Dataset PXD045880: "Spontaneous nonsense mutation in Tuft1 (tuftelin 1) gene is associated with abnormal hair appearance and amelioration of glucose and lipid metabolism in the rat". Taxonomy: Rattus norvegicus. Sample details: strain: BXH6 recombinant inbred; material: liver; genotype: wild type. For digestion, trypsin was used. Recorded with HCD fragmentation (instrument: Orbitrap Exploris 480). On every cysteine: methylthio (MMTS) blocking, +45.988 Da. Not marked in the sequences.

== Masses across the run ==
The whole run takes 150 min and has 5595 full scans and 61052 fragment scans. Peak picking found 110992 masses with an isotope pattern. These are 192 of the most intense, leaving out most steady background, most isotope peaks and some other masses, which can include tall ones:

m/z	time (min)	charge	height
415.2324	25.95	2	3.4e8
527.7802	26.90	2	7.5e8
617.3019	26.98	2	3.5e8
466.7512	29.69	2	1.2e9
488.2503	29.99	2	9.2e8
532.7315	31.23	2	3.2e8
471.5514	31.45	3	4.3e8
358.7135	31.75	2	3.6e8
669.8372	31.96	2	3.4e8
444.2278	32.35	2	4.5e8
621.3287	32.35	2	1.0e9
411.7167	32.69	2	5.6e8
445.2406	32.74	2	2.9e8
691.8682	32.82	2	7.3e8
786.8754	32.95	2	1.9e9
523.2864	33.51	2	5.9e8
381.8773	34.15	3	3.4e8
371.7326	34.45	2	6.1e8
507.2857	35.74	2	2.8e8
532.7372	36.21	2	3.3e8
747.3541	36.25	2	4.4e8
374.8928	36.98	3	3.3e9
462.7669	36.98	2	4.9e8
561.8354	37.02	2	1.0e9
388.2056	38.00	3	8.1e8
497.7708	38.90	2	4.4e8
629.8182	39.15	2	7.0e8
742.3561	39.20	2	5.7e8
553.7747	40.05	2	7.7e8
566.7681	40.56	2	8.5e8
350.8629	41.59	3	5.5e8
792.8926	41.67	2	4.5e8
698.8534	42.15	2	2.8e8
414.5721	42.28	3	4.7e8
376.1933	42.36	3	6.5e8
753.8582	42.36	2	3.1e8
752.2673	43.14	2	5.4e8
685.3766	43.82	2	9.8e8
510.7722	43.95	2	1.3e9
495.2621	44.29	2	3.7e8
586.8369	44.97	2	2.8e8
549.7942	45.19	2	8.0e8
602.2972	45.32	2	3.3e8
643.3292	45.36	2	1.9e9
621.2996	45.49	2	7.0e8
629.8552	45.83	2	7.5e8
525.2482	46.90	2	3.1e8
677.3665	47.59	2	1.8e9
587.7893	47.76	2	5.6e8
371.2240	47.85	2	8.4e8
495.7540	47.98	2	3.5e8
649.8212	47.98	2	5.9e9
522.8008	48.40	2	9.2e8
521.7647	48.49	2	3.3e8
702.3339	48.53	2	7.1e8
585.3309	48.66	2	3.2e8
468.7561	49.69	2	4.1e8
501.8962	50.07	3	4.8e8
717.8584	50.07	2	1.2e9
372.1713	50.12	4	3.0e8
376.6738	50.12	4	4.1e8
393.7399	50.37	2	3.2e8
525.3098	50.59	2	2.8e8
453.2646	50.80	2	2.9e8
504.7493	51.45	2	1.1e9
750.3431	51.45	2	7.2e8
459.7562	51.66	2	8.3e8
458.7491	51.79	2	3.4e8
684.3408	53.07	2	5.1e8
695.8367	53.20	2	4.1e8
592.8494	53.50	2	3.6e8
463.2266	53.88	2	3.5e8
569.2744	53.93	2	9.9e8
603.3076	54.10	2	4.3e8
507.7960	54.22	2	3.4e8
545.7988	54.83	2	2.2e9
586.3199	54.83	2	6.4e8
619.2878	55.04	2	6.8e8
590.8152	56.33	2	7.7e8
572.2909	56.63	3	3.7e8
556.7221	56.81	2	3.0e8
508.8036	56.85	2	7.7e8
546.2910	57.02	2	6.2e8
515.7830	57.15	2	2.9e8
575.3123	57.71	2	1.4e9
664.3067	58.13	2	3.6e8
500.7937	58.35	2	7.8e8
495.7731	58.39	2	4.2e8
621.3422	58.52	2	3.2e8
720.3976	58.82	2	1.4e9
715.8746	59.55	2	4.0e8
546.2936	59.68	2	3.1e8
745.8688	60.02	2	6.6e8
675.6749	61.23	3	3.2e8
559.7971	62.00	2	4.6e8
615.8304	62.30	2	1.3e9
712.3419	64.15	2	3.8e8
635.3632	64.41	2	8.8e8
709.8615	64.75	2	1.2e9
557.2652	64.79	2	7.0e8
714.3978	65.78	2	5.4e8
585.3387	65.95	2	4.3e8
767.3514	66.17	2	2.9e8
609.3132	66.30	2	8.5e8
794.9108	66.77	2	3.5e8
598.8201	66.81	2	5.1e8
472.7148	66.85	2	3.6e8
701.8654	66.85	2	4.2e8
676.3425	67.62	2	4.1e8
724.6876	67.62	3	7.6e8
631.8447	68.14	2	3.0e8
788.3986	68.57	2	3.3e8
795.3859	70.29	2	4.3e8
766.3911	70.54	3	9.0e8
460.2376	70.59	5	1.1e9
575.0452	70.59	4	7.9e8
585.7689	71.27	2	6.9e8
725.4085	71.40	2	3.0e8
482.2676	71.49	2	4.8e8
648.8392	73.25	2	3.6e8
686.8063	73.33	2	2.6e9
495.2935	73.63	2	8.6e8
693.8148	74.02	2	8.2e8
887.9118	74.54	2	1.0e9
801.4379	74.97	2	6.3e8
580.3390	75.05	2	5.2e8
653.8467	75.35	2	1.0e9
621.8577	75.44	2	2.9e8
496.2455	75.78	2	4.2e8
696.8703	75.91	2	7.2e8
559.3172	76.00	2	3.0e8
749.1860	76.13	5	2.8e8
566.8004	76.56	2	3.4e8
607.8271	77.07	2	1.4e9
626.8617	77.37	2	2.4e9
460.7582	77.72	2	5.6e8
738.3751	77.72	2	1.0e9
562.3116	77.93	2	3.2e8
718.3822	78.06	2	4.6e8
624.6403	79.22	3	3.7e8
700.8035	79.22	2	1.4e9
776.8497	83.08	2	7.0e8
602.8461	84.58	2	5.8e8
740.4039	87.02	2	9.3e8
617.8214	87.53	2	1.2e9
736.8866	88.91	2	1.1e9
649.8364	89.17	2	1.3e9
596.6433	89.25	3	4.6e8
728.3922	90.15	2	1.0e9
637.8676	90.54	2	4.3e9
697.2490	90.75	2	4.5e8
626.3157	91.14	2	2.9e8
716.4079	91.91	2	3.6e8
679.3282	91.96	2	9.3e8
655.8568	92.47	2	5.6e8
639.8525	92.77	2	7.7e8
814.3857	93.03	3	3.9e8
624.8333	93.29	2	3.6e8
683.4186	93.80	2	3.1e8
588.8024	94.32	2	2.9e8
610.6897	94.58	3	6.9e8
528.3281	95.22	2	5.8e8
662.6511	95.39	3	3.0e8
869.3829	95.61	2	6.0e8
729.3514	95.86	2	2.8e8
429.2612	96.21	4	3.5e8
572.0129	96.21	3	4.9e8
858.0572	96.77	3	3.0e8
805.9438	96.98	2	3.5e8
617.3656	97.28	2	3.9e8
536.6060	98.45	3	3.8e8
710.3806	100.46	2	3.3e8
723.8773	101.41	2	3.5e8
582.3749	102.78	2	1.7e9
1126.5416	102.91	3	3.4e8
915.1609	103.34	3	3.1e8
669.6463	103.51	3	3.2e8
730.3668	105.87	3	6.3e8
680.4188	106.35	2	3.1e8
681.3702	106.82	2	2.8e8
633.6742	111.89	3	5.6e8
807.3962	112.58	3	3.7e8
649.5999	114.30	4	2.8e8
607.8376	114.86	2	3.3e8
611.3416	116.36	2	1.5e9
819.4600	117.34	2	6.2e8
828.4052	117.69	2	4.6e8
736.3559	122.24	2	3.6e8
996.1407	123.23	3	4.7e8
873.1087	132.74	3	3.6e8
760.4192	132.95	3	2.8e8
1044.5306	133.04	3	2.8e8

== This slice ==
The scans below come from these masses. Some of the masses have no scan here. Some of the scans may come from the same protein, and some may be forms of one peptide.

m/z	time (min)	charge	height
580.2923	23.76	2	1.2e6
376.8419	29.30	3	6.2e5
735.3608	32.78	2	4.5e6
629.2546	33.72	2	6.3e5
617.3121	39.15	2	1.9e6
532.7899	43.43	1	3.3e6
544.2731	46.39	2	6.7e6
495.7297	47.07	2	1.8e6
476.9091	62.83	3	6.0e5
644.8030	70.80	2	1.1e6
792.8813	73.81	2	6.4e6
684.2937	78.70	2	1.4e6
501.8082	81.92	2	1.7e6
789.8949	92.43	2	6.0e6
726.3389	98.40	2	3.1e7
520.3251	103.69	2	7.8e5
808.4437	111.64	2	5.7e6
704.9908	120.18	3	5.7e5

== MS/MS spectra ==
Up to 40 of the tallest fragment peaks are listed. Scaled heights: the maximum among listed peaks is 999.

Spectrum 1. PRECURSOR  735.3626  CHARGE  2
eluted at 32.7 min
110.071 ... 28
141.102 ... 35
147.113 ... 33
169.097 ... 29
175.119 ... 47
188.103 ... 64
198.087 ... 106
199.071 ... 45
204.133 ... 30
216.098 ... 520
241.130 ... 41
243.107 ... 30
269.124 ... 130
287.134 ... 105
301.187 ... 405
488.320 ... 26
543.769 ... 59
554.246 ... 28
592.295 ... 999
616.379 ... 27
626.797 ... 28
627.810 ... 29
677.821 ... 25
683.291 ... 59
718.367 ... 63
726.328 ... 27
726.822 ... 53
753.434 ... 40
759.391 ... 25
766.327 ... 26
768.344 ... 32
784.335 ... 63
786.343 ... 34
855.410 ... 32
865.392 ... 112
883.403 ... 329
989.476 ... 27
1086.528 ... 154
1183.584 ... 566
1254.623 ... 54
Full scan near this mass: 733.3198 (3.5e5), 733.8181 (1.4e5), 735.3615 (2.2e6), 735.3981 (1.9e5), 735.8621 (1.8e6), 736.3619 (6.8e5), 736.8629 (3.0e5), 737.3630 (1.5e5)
Candidate: NTAPPTEEETVPGK
Conf.: 0.99
Other possibilities: none close
From: Microtubule-associated protein (Map4, A0A8L2QPR2)
Fragment assignments: 141.102 = internal-AP-CO, 147.113 = y1, 169.097 = internal-AP, 188.103 = a2, 198.087 = b2-H2O, 199.071 = b2-NH3, 204.133 = y2, 216.098 = b2, 269.124 = b3-H2O, 287.134 = b3, 301.187 = y3, 543.769 = y10++, 554.246 = internal-PPTEE, 592.295 = y11++, 627.810 = y12++, 683.291 = internal-PPTEEE, 759.391 = y7, 989.476 = y9, 1086.528 = y10, 1183.584 = y11, 1254.623 = y12

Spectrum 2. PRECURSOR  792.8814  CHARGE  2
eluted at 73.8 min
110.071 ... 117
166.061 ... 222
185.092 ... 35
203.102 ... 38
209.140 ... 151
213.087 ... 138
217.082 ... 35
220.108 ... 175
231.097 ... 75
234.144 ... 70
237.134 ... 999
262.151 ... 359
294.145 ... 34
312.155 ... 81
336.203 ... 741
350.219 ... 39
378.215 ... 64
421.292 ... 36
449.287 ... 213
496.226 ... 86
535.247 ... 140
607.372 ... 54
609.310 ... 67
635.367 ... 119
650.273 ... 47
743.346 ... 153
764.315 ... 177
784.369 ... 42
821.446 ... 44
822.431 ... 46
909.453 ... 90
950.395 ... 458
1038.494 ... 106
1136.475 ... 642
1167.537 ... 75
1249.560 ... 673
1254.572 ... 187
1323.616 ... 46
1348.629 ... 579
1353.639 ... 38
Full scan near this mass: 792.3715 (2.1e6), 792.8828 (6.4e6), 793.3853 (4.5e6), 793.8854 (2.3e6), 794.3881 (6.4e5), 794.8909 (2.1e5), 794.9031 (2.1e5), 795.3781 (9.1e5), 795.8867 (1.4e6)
Candidate: VHVLWWNDSADSR
Conf.: 0.99
Other possibilities: none close
From: Nipsnap homolog 3A (C. elegans) (Nipsnap3b, A0A8I6G695)
Fragment assignments: 110.071 = imm. H, 209.140 = a2, 237.134 = b2, 262.151 = y2, 336.203 = b3, 350.219 = internal-HVL, 421.292 = a4, 449.287 = b4, 535.247 = y5, 607.372 = a5, 635.367 = b5, 650.273 = y6, 743.346 = y12++, 764.315 = y7, 784.369 = prec-NH3++, 821.446 = b6, 950.395 = y8, 1136.475 = y9, 1249.560 = y10, 1323.616 = b11, 1348.629 = y11

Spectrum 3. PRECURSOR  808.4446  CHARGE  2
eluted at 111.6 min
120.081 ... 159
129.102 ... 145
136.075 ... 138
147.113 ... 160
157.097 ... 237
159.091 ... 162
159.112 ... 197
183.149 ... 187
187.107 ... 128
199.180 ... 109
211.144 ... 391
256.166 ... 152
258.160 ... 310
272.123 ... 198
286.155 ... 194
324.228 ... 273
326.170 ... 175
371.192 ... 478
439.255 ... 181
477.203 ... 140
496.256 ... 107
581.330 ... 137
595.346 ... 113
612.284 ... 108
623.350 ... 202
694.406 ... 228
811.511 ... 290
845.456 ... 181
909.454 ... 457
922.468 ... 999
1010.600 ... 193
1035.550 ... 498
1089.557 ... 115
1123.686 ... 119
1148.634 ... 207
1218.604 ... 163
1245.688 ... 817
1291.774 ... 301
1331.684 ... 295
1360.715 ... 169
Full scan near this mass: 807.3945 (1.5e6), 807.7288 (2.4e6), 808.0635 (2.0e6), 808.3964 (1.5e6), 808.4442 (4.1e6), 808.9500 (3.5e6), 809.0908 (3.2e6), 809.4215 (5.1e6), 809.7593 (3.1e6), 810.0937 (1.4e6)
Candidate: VGVDPLIIPTDYWK
Conf.: 0.99
Other possibilities: none close
From: Xaa-Pro aminopeptidase 1 (Xpnpep1, O54975)
Fragment assignments: 129.102 = a2, 136.075 = imm. Y, 147.113 = y1, 157.097 = b2, 159.091 = imm. W, 183.149 = internal-PL-CO, 211.144 = internal-PL, 256.166 = b3, 272.123 = internal-GVD, 324.228 = internal-PLI, 326.170 = internal-DPL, 371.192 = b4, 439.255 = internal-DPLI, 496.256 = y3, 581.330 = b6, 623.350 = y10++, 694.406 = b7, 922.468 = y7, 1035.550 = y8, 1148.634 = y9, 1245.688 = y10, 1360.715 = y11

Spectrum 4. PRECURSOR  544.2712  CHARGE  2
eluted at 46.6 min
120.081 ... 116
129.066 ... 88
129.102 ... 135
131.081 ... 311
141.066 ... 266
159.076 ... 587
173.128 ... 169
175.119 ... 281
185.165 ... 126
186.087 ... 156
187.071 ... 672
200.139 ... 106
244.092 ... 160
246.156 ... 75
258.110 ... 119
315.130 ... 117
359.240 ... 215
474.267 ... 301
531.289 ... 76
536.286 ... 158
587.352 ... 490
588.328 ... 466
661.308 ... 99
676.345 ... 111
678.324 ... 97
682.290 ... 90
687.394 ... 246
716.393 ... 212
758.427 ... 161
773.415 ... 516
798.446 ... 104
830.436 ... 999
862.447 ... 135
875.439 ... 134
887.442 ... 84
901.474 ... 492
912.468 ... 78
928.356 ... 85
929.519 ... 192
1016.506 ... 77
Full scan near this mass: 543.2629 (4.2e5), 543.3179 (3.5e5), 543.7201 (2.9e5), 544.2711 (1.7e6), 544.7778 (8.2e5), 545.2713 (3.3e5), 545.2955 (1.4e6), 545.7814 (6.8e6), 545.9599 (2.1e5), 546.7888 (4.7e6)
Candidate: ADAGGELDLAR
Conf.: 0.99
Other possibilities: none close
From: Acyl-coenzyme A thioesterase 2, mitochondrial (Acot2, O55171)
Fragment assignments: 129.066 = internal-AG, 159.076 = a2, 175.119 = y1, 186.087 = internal-AGG, 187.071 = b2, 244.092 = internal-DAG, 246.156 = y2, 258.110 = b3, 315.130 = b4, 359.240 = y3, 474.267 = y4, 587.352 = y5, 716.393 = y6, 773.415 = y7, 830.436 = y8, 901.474 = y9, 1016.506 = y10

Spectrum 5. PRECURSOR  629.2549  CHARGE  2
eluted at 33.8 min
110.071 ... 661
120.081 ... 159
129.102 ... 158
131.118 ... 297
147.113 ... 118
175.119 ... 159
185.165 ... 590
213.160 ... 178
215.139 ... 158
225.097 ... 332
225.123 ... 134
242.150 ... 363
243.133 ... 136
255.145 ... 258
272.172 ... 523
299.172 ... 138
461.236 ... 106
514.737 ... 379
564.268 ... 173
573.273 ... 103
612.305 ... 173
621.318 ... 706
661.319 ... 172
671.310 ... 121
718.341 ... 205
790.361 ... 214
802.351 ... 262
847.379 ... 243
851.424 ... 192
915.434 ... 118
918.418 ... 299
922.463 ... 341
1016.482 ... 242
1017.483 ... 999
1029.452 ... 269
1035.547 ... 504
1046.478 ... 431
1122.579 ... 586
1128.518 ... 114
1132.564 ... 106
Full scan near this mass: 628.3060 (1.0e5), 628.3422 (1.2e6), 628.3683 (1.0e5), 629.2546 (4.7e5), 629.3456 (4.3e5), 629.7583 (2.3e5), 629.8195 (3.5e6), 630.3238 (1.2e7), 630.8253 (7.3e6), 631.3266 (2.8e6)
Candidate: FCENTQAGEGR
Conf.: 0.60
Other possibilities: none close
From: Golgi apparatus protein 1 (Glg1, Q62638), if the peptide is right
Fragment assignments: 120.081 = imm. F, 175.119 = y1, 718.341 = y7

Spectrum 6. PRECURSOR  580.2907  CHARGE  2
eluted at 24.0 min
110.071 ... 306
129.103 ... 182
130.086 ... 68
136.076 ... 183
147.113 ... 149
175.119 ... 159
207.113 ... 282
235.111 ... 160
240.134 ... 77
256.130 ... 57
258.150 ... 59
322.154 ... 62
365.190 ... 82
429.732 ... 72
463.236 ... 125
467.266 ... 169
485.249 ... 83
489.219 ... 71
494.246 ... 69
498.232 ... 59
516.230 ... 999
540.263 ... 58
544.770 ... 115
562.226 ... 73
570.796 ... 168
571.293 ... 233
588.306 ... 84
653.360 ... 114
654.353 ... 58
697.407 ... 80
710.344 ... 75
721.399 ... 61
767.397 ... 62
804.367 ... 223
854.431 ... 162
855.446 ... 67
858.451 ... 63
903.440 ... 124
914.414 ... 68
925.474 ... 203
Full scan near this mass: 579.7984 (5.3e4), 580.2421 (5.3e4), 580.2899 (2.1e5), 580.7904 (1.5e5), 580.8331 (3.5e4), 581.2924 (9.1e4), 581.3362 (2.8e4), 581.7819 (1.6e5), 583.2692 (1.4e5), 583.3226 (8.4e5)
Candidate: AYASNHPIMR
Conf.: 0.99
Other possibilities: none close
From: Carboxypeptidase D (Cpd, Q9JHW1)
Fragment assignments: 110.071 = imm. H, 136.076 = imm. Y, 175.119 = y1, 207.113 = a2, 235.111 = b2, 463.236 = y8++, 544.770 = y9++, 571.293 = prec-H2O++, 653.360 = y5, 767.397 = y6, 854.431 = b8, 925.474 = y8

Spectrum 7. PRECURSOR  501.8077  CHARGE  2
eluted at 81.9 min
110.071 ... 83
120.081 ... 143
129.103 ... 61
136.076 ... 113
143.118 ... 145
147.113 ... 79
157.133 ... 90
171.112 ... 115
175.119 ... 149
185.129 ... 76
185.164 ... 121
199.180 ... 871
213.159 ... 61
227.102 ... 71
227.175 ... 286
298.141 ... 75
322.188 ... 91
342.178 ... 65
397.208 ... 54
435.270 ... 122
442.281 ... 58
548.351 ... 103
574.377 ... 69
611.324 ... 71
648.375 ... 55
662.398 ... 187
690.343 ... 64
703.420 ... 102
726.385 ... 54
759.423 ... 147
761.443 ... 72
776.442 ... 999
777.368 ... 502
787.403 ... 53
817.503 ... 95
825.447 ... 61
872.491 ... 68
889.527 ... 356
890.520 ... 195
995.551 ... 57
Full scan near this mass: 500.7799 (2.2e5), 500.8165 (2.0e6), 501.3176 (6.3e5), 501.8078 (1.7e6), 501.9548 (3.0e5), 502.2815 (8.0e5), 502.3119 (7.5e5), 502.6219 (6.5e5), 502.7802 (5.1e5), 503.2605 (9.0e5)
Candidate: ILNNLLFR
Conf.: 0.99
Other possibilities: none close
From: Receptor (chemosensory) transporter protein 3 (Rtp3, D4A1N0)
Fragment assignments: 120.081 = imm. F, 175.119 = y1, 199.180 = a2, 227.175 = b2, 322.188 = y2, 342.178 = internal-LNN, 435.270 = y3, 548.351 = y4, 662.398 = y5, 759.423 = y6-NH3, 776.442 = y6, 872.491 = y7-NH3, 889.527 = y7

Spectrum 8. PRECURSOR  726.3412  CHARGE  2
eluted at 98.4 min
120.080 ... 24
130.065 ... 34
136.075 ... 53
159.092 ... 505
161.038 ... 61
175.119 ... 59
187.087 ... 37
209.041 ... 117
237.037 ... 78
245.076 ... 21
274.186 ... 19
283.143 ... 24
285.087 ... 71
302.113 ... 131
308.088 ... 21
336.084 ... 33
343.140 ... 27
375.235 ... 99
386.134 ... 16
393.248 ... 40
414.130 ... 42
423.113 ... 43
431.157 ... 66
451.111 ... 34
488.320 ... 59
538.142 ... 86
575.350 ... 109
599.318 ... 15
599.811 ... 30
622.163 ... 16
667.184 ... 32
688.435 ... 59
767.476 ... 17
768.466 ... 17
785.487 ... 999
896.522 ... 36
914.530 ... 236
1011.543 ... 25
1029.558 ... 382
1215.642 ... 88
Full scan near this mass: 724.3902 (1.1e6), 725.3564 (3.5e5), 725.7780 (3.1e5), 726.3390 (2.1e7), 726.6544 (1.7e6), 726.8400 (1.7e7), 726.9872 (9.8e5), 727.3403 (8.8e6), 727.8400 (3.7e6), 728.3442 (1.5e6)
Candidate: SCWDEPLSITVR
Conf.: 0.99
Other possibilities: none close
From: Acyl-coenzyme A thioesterase 2, mitochondrial (Acot2, O55171) (or a close relative)
Fragment assignments: 159.092 = imm. W, 175.119 = y1, 209.041 = a2, 237.037 = b2, 245.076 = internal-DE, 274.186 = y2, 302.113 = internal-WD, 308.088 = internal-CW-CO, 336.084 = internal-CW, 375.235 = y3, 393.248 = y7++, 423.113 = b3, 431.157 = internal-WDE, 451.111 = internal-CWD, 488.320 = y4, 538.142 = b4, 575.350 = y5, 599.318 = y10-H2O++, 599.811 = y10-NH3++, 667.184 = b5, 688.435 = y6, 767.476 = y7-H2O, 768.466 = y7-NH3, 785.487 = y7, 896.522 = y8-H2O, 914.530 = y8, 1011.543 = y9-H2O, 1029.558 = y9, 1215.642 = y10

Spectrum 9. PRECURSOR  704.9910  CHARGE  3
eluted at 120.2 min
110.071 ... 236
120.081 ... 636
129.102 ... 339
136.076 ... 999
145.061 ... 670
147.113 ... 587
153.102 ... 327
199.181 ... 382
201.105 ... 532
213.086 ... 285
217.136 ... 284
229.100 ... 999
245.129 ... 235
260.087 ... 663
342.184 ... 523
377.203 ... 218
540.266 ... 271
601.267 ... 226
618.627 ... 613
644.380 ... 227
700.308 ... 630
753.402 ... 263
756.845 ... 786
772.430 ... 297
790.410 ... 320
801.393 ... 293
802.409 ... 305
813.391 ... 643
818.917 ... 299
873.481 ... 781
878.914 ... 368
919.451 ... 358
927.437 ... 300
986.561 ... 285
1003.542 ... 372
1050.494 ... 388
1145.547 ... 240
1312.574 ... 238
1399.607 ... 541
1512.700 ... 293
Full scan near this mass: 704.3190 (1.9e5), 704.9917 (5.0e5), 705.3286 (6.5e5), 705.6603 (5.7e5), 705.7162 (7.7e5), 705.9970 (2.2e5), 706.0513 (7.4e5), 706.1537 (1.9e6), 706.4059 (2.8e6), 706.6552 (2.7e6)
Candidate: SGDPMILSCLMEHLYTEK
Conf.: 0.99
Other possibilities: none close
From: Golgi apparatus protein 1 (Glg1, Q62638)
Fragment assignments: 110.071 = imm. H, 129.102 = y1-H2O, 136.076 = imm. Y, 145.061 = b2, 147.113 = y1, 201.105 = internal-PM-CO, 213.086 = internal-DP, 229.100 = internal-PM, 260.087 = b3, 342.184 = internal-PMI, 377.203 = y3, 540.266 = y4, 601.267 = b6, 618.627 = y15+++, 700.308 = y11++, 756.845 = y12++, 790.410 = y6, 813.391 = y13++, 878.914 = y14++, 919.451 = y7, 927.437 = y15++, 1050.494 = y8, 1312.574 = y10, 1399.607 = y11, 1512.700 = y12

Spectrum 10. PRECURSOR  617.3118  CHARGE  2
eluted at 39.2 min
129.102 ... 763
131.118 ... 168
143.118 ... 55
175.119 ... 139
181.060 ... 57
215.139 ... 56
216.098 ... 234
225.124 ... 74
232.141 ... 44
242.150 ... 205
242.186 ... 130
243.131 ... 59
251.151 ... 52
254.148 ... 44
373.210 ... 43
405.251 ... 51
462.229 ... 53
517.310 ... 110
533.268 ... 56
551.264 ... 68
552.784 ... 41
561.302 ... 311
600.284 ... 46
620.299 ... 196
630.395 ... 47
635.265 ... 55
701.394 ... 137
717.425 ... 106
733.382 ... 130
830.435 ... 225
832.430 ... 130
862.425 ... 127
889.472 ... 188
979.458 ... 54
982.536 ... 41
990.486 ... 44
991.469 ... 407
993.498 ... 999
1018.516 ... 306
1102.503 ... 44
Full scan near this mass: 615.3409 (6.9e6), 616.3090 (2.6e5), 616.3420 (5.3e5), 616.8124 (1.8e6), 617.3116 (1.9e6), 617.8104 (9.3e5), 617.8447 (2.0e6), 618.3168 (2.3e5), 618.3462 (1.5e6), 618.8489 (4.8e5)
Candidate: SQEGDSISVVGR
Conf.: 0.98
Other possibilities: none close
From: Carboxypeptidase D (Cpd, Q9JHW1)
Fragment assignments: 175.119 = y1, 216.098 = b2, 232.141 = y2, 517.310 = y5, 630.395 = y6, 717.425 = y7, 889.472 = y9, 1018.516 = y10
Another precursor seems to contribute: LQEELSAATDR, charge 2, m/z 616.81; its peaks: 242.150 = b2, 462.229 = y4, 533.268 = y5, 620.299 = y6, 733.382 = y7, 862.425 = y8, 991.469 = y9

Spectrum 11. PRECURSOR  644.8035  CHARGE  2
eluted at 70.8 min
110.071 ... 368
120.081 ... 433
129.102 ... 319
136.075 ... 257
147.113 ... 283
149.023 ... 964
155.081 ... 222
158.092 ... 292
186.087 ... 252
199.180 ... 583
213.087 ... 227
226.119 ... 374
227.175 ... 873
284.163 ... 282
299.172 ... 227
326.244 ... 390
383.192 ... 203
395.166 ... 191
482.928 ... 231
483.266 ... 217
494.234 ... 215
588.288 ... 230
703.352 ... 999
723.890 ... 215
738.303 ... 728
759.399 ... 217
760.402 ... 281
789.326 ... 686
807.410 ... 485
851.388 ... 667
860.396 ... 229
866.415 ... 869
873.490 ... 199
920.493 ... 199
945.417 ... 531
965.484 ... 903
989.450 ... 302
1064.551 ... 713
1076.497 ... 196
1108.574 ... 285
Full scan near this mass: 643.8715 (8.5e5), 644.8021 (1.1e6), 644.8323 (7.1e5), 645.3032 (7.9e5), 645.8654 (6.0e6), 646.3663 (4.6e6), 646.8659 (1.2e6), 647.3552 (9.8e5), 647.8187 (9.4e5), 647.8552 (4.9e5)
Candidate: ETIGVGSYSVCK
Conf.: 0.90
Other possibilities: none close
From: Ribosomal protein S6 kinase alpha-1 (Rps6ka1, Q63531)
Fragment assignments: 129.102 = y1-H2O, 136.075 = imm. Y, 147.113 = y1, 213.087 = b2-H2O, 383.192 = b4-H2O, 395.166 = y7++, 789.326 = y7, 945.417 = y9

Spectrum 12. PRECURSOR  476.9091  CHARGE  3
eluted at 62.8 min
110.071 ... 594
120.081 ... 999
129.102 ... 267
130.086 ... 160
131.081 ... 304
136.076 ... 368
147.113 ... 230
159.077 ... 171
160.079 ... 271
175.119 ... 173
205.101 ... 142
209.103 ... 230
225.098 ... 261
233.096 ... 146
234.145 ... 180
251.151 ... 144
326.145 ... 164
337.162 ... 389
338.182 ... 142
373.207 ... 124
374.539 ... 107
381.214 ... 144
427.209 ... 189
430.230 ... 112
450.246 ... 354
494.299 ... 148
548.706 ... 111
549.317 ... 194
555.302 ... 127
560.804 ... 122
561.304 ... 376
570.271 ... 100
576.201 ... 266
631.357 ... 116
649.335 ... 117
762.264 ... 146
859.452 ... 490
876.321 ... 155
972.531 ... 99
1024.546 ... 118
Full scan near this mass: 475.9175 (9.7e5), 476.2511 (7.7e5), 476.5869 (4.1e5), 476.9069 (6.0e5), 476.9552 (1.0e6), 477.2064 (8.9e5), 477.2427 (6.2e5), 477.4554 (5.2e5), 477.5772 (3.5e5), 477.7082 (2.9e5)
Candidate: MTSHLPMHLFSK
Conf.: 0.99
Other possibilities: none close
From: Sulfotransferase (Sult2a2, D3ZR55)
Fragment assignments: 110.071 = imm. H, 120.081 = imm. F, 129.102 = y1-H2O, 130.086 = y1-NH3, 147.113 = y1, 205.101 = a2, 225.098 = internal-SH, 233.096 = b2, 234.145 = y2, 251.151 = internal-HL, 326.145 = internal-TSH, 338.182 = internal-SHL, 381.214 = y3, 430.230 = y7++, 494.299 = y4, 555.302 = y9++, 570.271 = b5, 631.357 = y5, 649.335 = y11++, 859.452 = y7, 972.531 = y8

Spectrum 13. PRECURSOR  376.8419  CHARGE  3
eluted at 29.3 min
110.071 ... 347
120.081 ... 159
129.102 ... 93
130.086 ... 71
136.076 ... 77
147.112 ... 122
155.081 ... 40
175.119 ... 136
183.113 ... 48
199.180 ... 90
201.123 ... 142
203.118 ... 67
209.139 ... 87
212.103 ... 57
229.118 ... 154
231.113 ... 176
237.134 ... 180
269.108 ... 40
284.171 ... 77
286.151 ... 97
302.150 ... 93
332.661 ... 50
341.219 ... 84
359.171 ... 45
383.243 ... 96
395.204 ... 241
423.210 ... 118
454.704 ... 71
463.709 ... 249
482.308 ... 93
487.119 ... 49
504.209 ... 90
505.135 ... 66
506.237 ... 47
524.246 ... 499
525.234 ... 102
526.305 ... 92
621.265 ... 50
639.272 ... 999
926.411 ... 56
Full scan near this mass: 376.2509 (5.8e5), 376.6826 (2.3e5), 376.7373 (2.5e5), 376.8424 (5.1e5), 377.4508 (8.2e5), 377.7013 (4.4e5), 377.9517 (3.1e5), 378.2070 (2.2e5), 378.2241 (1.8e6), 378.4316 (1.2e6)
Candidate: HMCSVLQHK
Conf.: 0.98
Other possibilities: none close
From: Leucine-rich repeat flightless-interacting protein 2 (Lrrfip2, Q4V7E8)
Fragment assignments: 110.071 = imm. H, 129.102 = y1-H2O, 130.086 = y1-NH3, 147.112 = y1, 269.108 = b2, 284.171 = y2, 395.204 = y3-NH3, 487.119 = b4-H2O, 505.135 = b4

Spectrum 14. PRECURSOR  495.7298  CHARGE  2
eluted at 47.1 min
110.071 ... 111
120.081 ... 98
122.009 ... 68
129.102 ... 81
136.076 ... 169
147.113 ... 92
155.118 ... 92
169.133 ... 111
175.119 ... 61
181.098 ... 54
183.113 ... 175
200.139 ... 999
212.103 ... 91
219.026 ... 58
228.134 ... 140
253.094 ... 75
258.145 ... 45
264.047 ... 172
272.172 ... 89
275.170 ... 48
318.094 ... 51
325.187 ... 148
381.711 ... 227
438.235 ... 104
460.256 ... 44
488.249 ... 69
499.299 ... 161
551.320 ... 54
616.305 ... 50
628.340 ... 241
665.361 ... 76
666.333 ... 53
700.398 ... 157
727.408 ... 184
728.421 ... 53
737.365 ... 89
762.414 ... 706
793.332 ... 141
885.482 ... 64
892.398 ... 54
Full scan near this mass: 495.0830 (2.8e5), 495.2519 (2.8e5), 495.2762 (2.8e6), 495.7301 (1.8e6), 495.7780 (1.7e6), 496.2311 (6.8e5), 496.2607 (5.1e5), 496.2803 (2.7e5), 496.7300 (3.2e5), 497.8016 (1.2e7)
Candidate: CNVENLPR
Conf.: 0.99
Other possibilities: none close
From: Golgi apparatus protein 1 (Glg1, Q62638)
Fragment assignments: 122.009 = a1, 175.119 = y1, 264.047 = b2, 272.172 = y2, 499.299 = y4, 628.340 = y5, 727.408 = y6

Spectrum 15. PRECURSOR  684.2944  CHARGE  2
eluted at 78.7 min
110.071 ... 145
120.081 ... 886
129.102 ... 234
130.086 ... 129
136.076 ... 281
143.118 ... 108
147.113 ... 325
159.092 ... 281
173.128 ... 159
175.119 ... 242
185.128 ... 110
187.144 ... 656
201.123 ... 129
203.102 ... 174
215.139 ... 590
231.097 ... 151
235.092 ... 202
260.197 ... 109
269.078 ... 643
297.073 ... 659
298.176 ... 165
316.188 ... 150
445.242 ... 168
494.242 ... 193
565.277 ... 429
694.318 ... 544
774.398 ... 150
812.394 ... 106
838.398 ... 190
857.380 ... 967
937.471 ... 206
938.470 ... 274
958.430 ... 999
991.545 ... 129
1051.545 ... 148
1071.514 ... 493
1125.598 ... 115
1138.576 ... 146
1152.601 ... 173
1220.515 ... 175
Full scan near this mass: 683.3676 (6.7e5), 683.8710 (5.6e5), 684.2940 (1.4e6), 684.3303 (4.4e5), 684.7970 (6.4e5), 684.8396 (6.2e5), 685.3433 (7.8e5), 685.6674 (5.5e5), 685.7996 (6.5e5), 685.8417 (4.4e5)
Candidate: FCLTYEASMTR
Conf.: 0.99
Other possibilities: none close
From: Carnitine O-palmitoyltransferase 1, liver isoform (Cpt1a, P32198) (or a close relative)
Fragment assignments: 120.081 = imm. F, 136.076 = imm. Y, 175.119 = y1, 187.144 = internal-LT-CO, 215.139 = internal-LT, 269.078 = a2, 297.073 = b2, 494.242 = y4, 565.277 = y5, 694.318 = y6, 857.380 = y7, 958.430 = y8, 1071.514 = y9, 1220.515 = y10

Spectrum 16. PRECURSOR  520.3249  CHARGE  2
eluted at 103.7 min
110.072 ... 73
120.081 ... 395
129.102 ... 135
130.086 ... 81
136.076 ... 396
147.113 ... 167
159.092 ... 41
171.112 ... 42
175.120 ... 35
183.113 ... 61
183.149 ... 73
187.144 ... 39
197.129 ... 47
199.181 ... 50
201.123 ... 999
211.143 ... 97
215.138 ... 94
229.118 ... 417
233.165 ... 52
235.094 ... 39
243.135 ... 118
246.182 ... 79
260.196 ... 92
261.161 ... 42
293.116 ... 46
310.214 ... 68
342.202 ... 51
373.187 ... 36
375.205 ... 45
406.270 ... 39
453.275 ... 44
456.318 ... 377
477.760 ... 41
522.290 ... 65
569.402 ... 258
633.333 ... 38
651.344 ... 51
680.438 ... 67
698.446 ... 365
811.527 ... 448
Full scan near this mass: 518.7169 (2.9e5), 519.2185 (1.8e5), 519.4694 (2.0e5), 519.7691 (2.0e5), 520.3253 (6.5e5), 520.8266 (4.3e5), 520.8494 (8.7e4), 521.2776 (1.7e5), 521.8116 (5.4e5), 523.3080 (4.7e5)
Candidate: DLLELPIVK
Conf.: 0.99
Other possibilities: none close
From: Nuclear pore complex protein Nup98-Nup96 (Nup98, P49793)
Fragment assignments: 129.102 = y1-H2O, 130.086 = y1-NH3, 147.113 = y1, 183.149 = internal-LP-CO, 201.123 = a2, 211.143 = internal-LP, 215.138 = internal-LE-CO, 229.118 = b2, 243.135 = internal-LE, 246.182 = y2, 310.214 = internal-PIV, 342.202 = b3, 406.270 = y7++, 456.318 = y4, 569.402 = y5, 680.438 = y6-H2O, 698.446 = y6, 811.527 = y7

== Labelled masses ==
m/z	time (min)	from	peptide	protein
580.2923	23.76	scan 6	AYASNHPIMR	Cpd
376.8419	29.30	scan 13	HMCSVLQHK	Lrrfip2
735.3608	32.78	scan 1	NTAPPTEEETVPGK	Map4
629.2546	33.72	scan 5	FCENTQAGEGR (uncertain)	Glg1, if the peptide is right
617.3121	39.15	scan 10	SQEGDSISVVGR	Cpd
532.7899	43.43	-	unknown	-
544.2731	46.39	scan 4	ADAGGELDLAR	Acot2
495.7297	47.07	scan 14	CNVENLPR	Glg1
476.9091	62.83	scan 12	MTSHLPMHLFSK	Sult2a2
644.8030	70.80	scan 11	ETIGVGSYSVCK	Rps6ka1
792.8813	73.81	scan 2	VHVLWWNDSADSR	Nipsnap3b
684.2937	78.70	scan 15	FCLTYEASMTR	Cpt1a (or a close relative)
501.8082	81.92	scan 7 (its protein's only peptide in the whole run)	ILNNLLFR	Rtp3 (rests on one peptide)
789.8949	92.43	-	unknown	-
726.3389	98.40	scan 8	SCWDEPLSITVR	Acot2 (or a close relative)
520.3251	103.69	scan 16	DLLELPIVK	Nup98
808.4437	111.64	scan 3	VGVDPLIIPTDYWK	Xpnpep1
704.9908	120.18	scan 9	SGDPMILSCLMEHLYTEK	Glg1

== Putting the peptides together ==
- Scans 4 and 8: 2 peptides of Acyl-coenzyme A thioesterase 2, mitochondrial (Acot2, O55171). These scans cover residues 54-65 and 95-105 of its 453 residues. 1 of the peptides could also come from a close relative.
- Scans 6 and 10: 2 peptides of Carboxypeptidase D (Cpd, Q9JHW1). These scans cover residues 294-303 and 614-625 of its 1378 residues.
- Scans 9 and 14: 2 peptides of Golgi apparatus protein 1 (Glg1, Q62638). These scans cover residues 377-384 and 512-529 of its 1171 residues. Scan 5 may belong here too.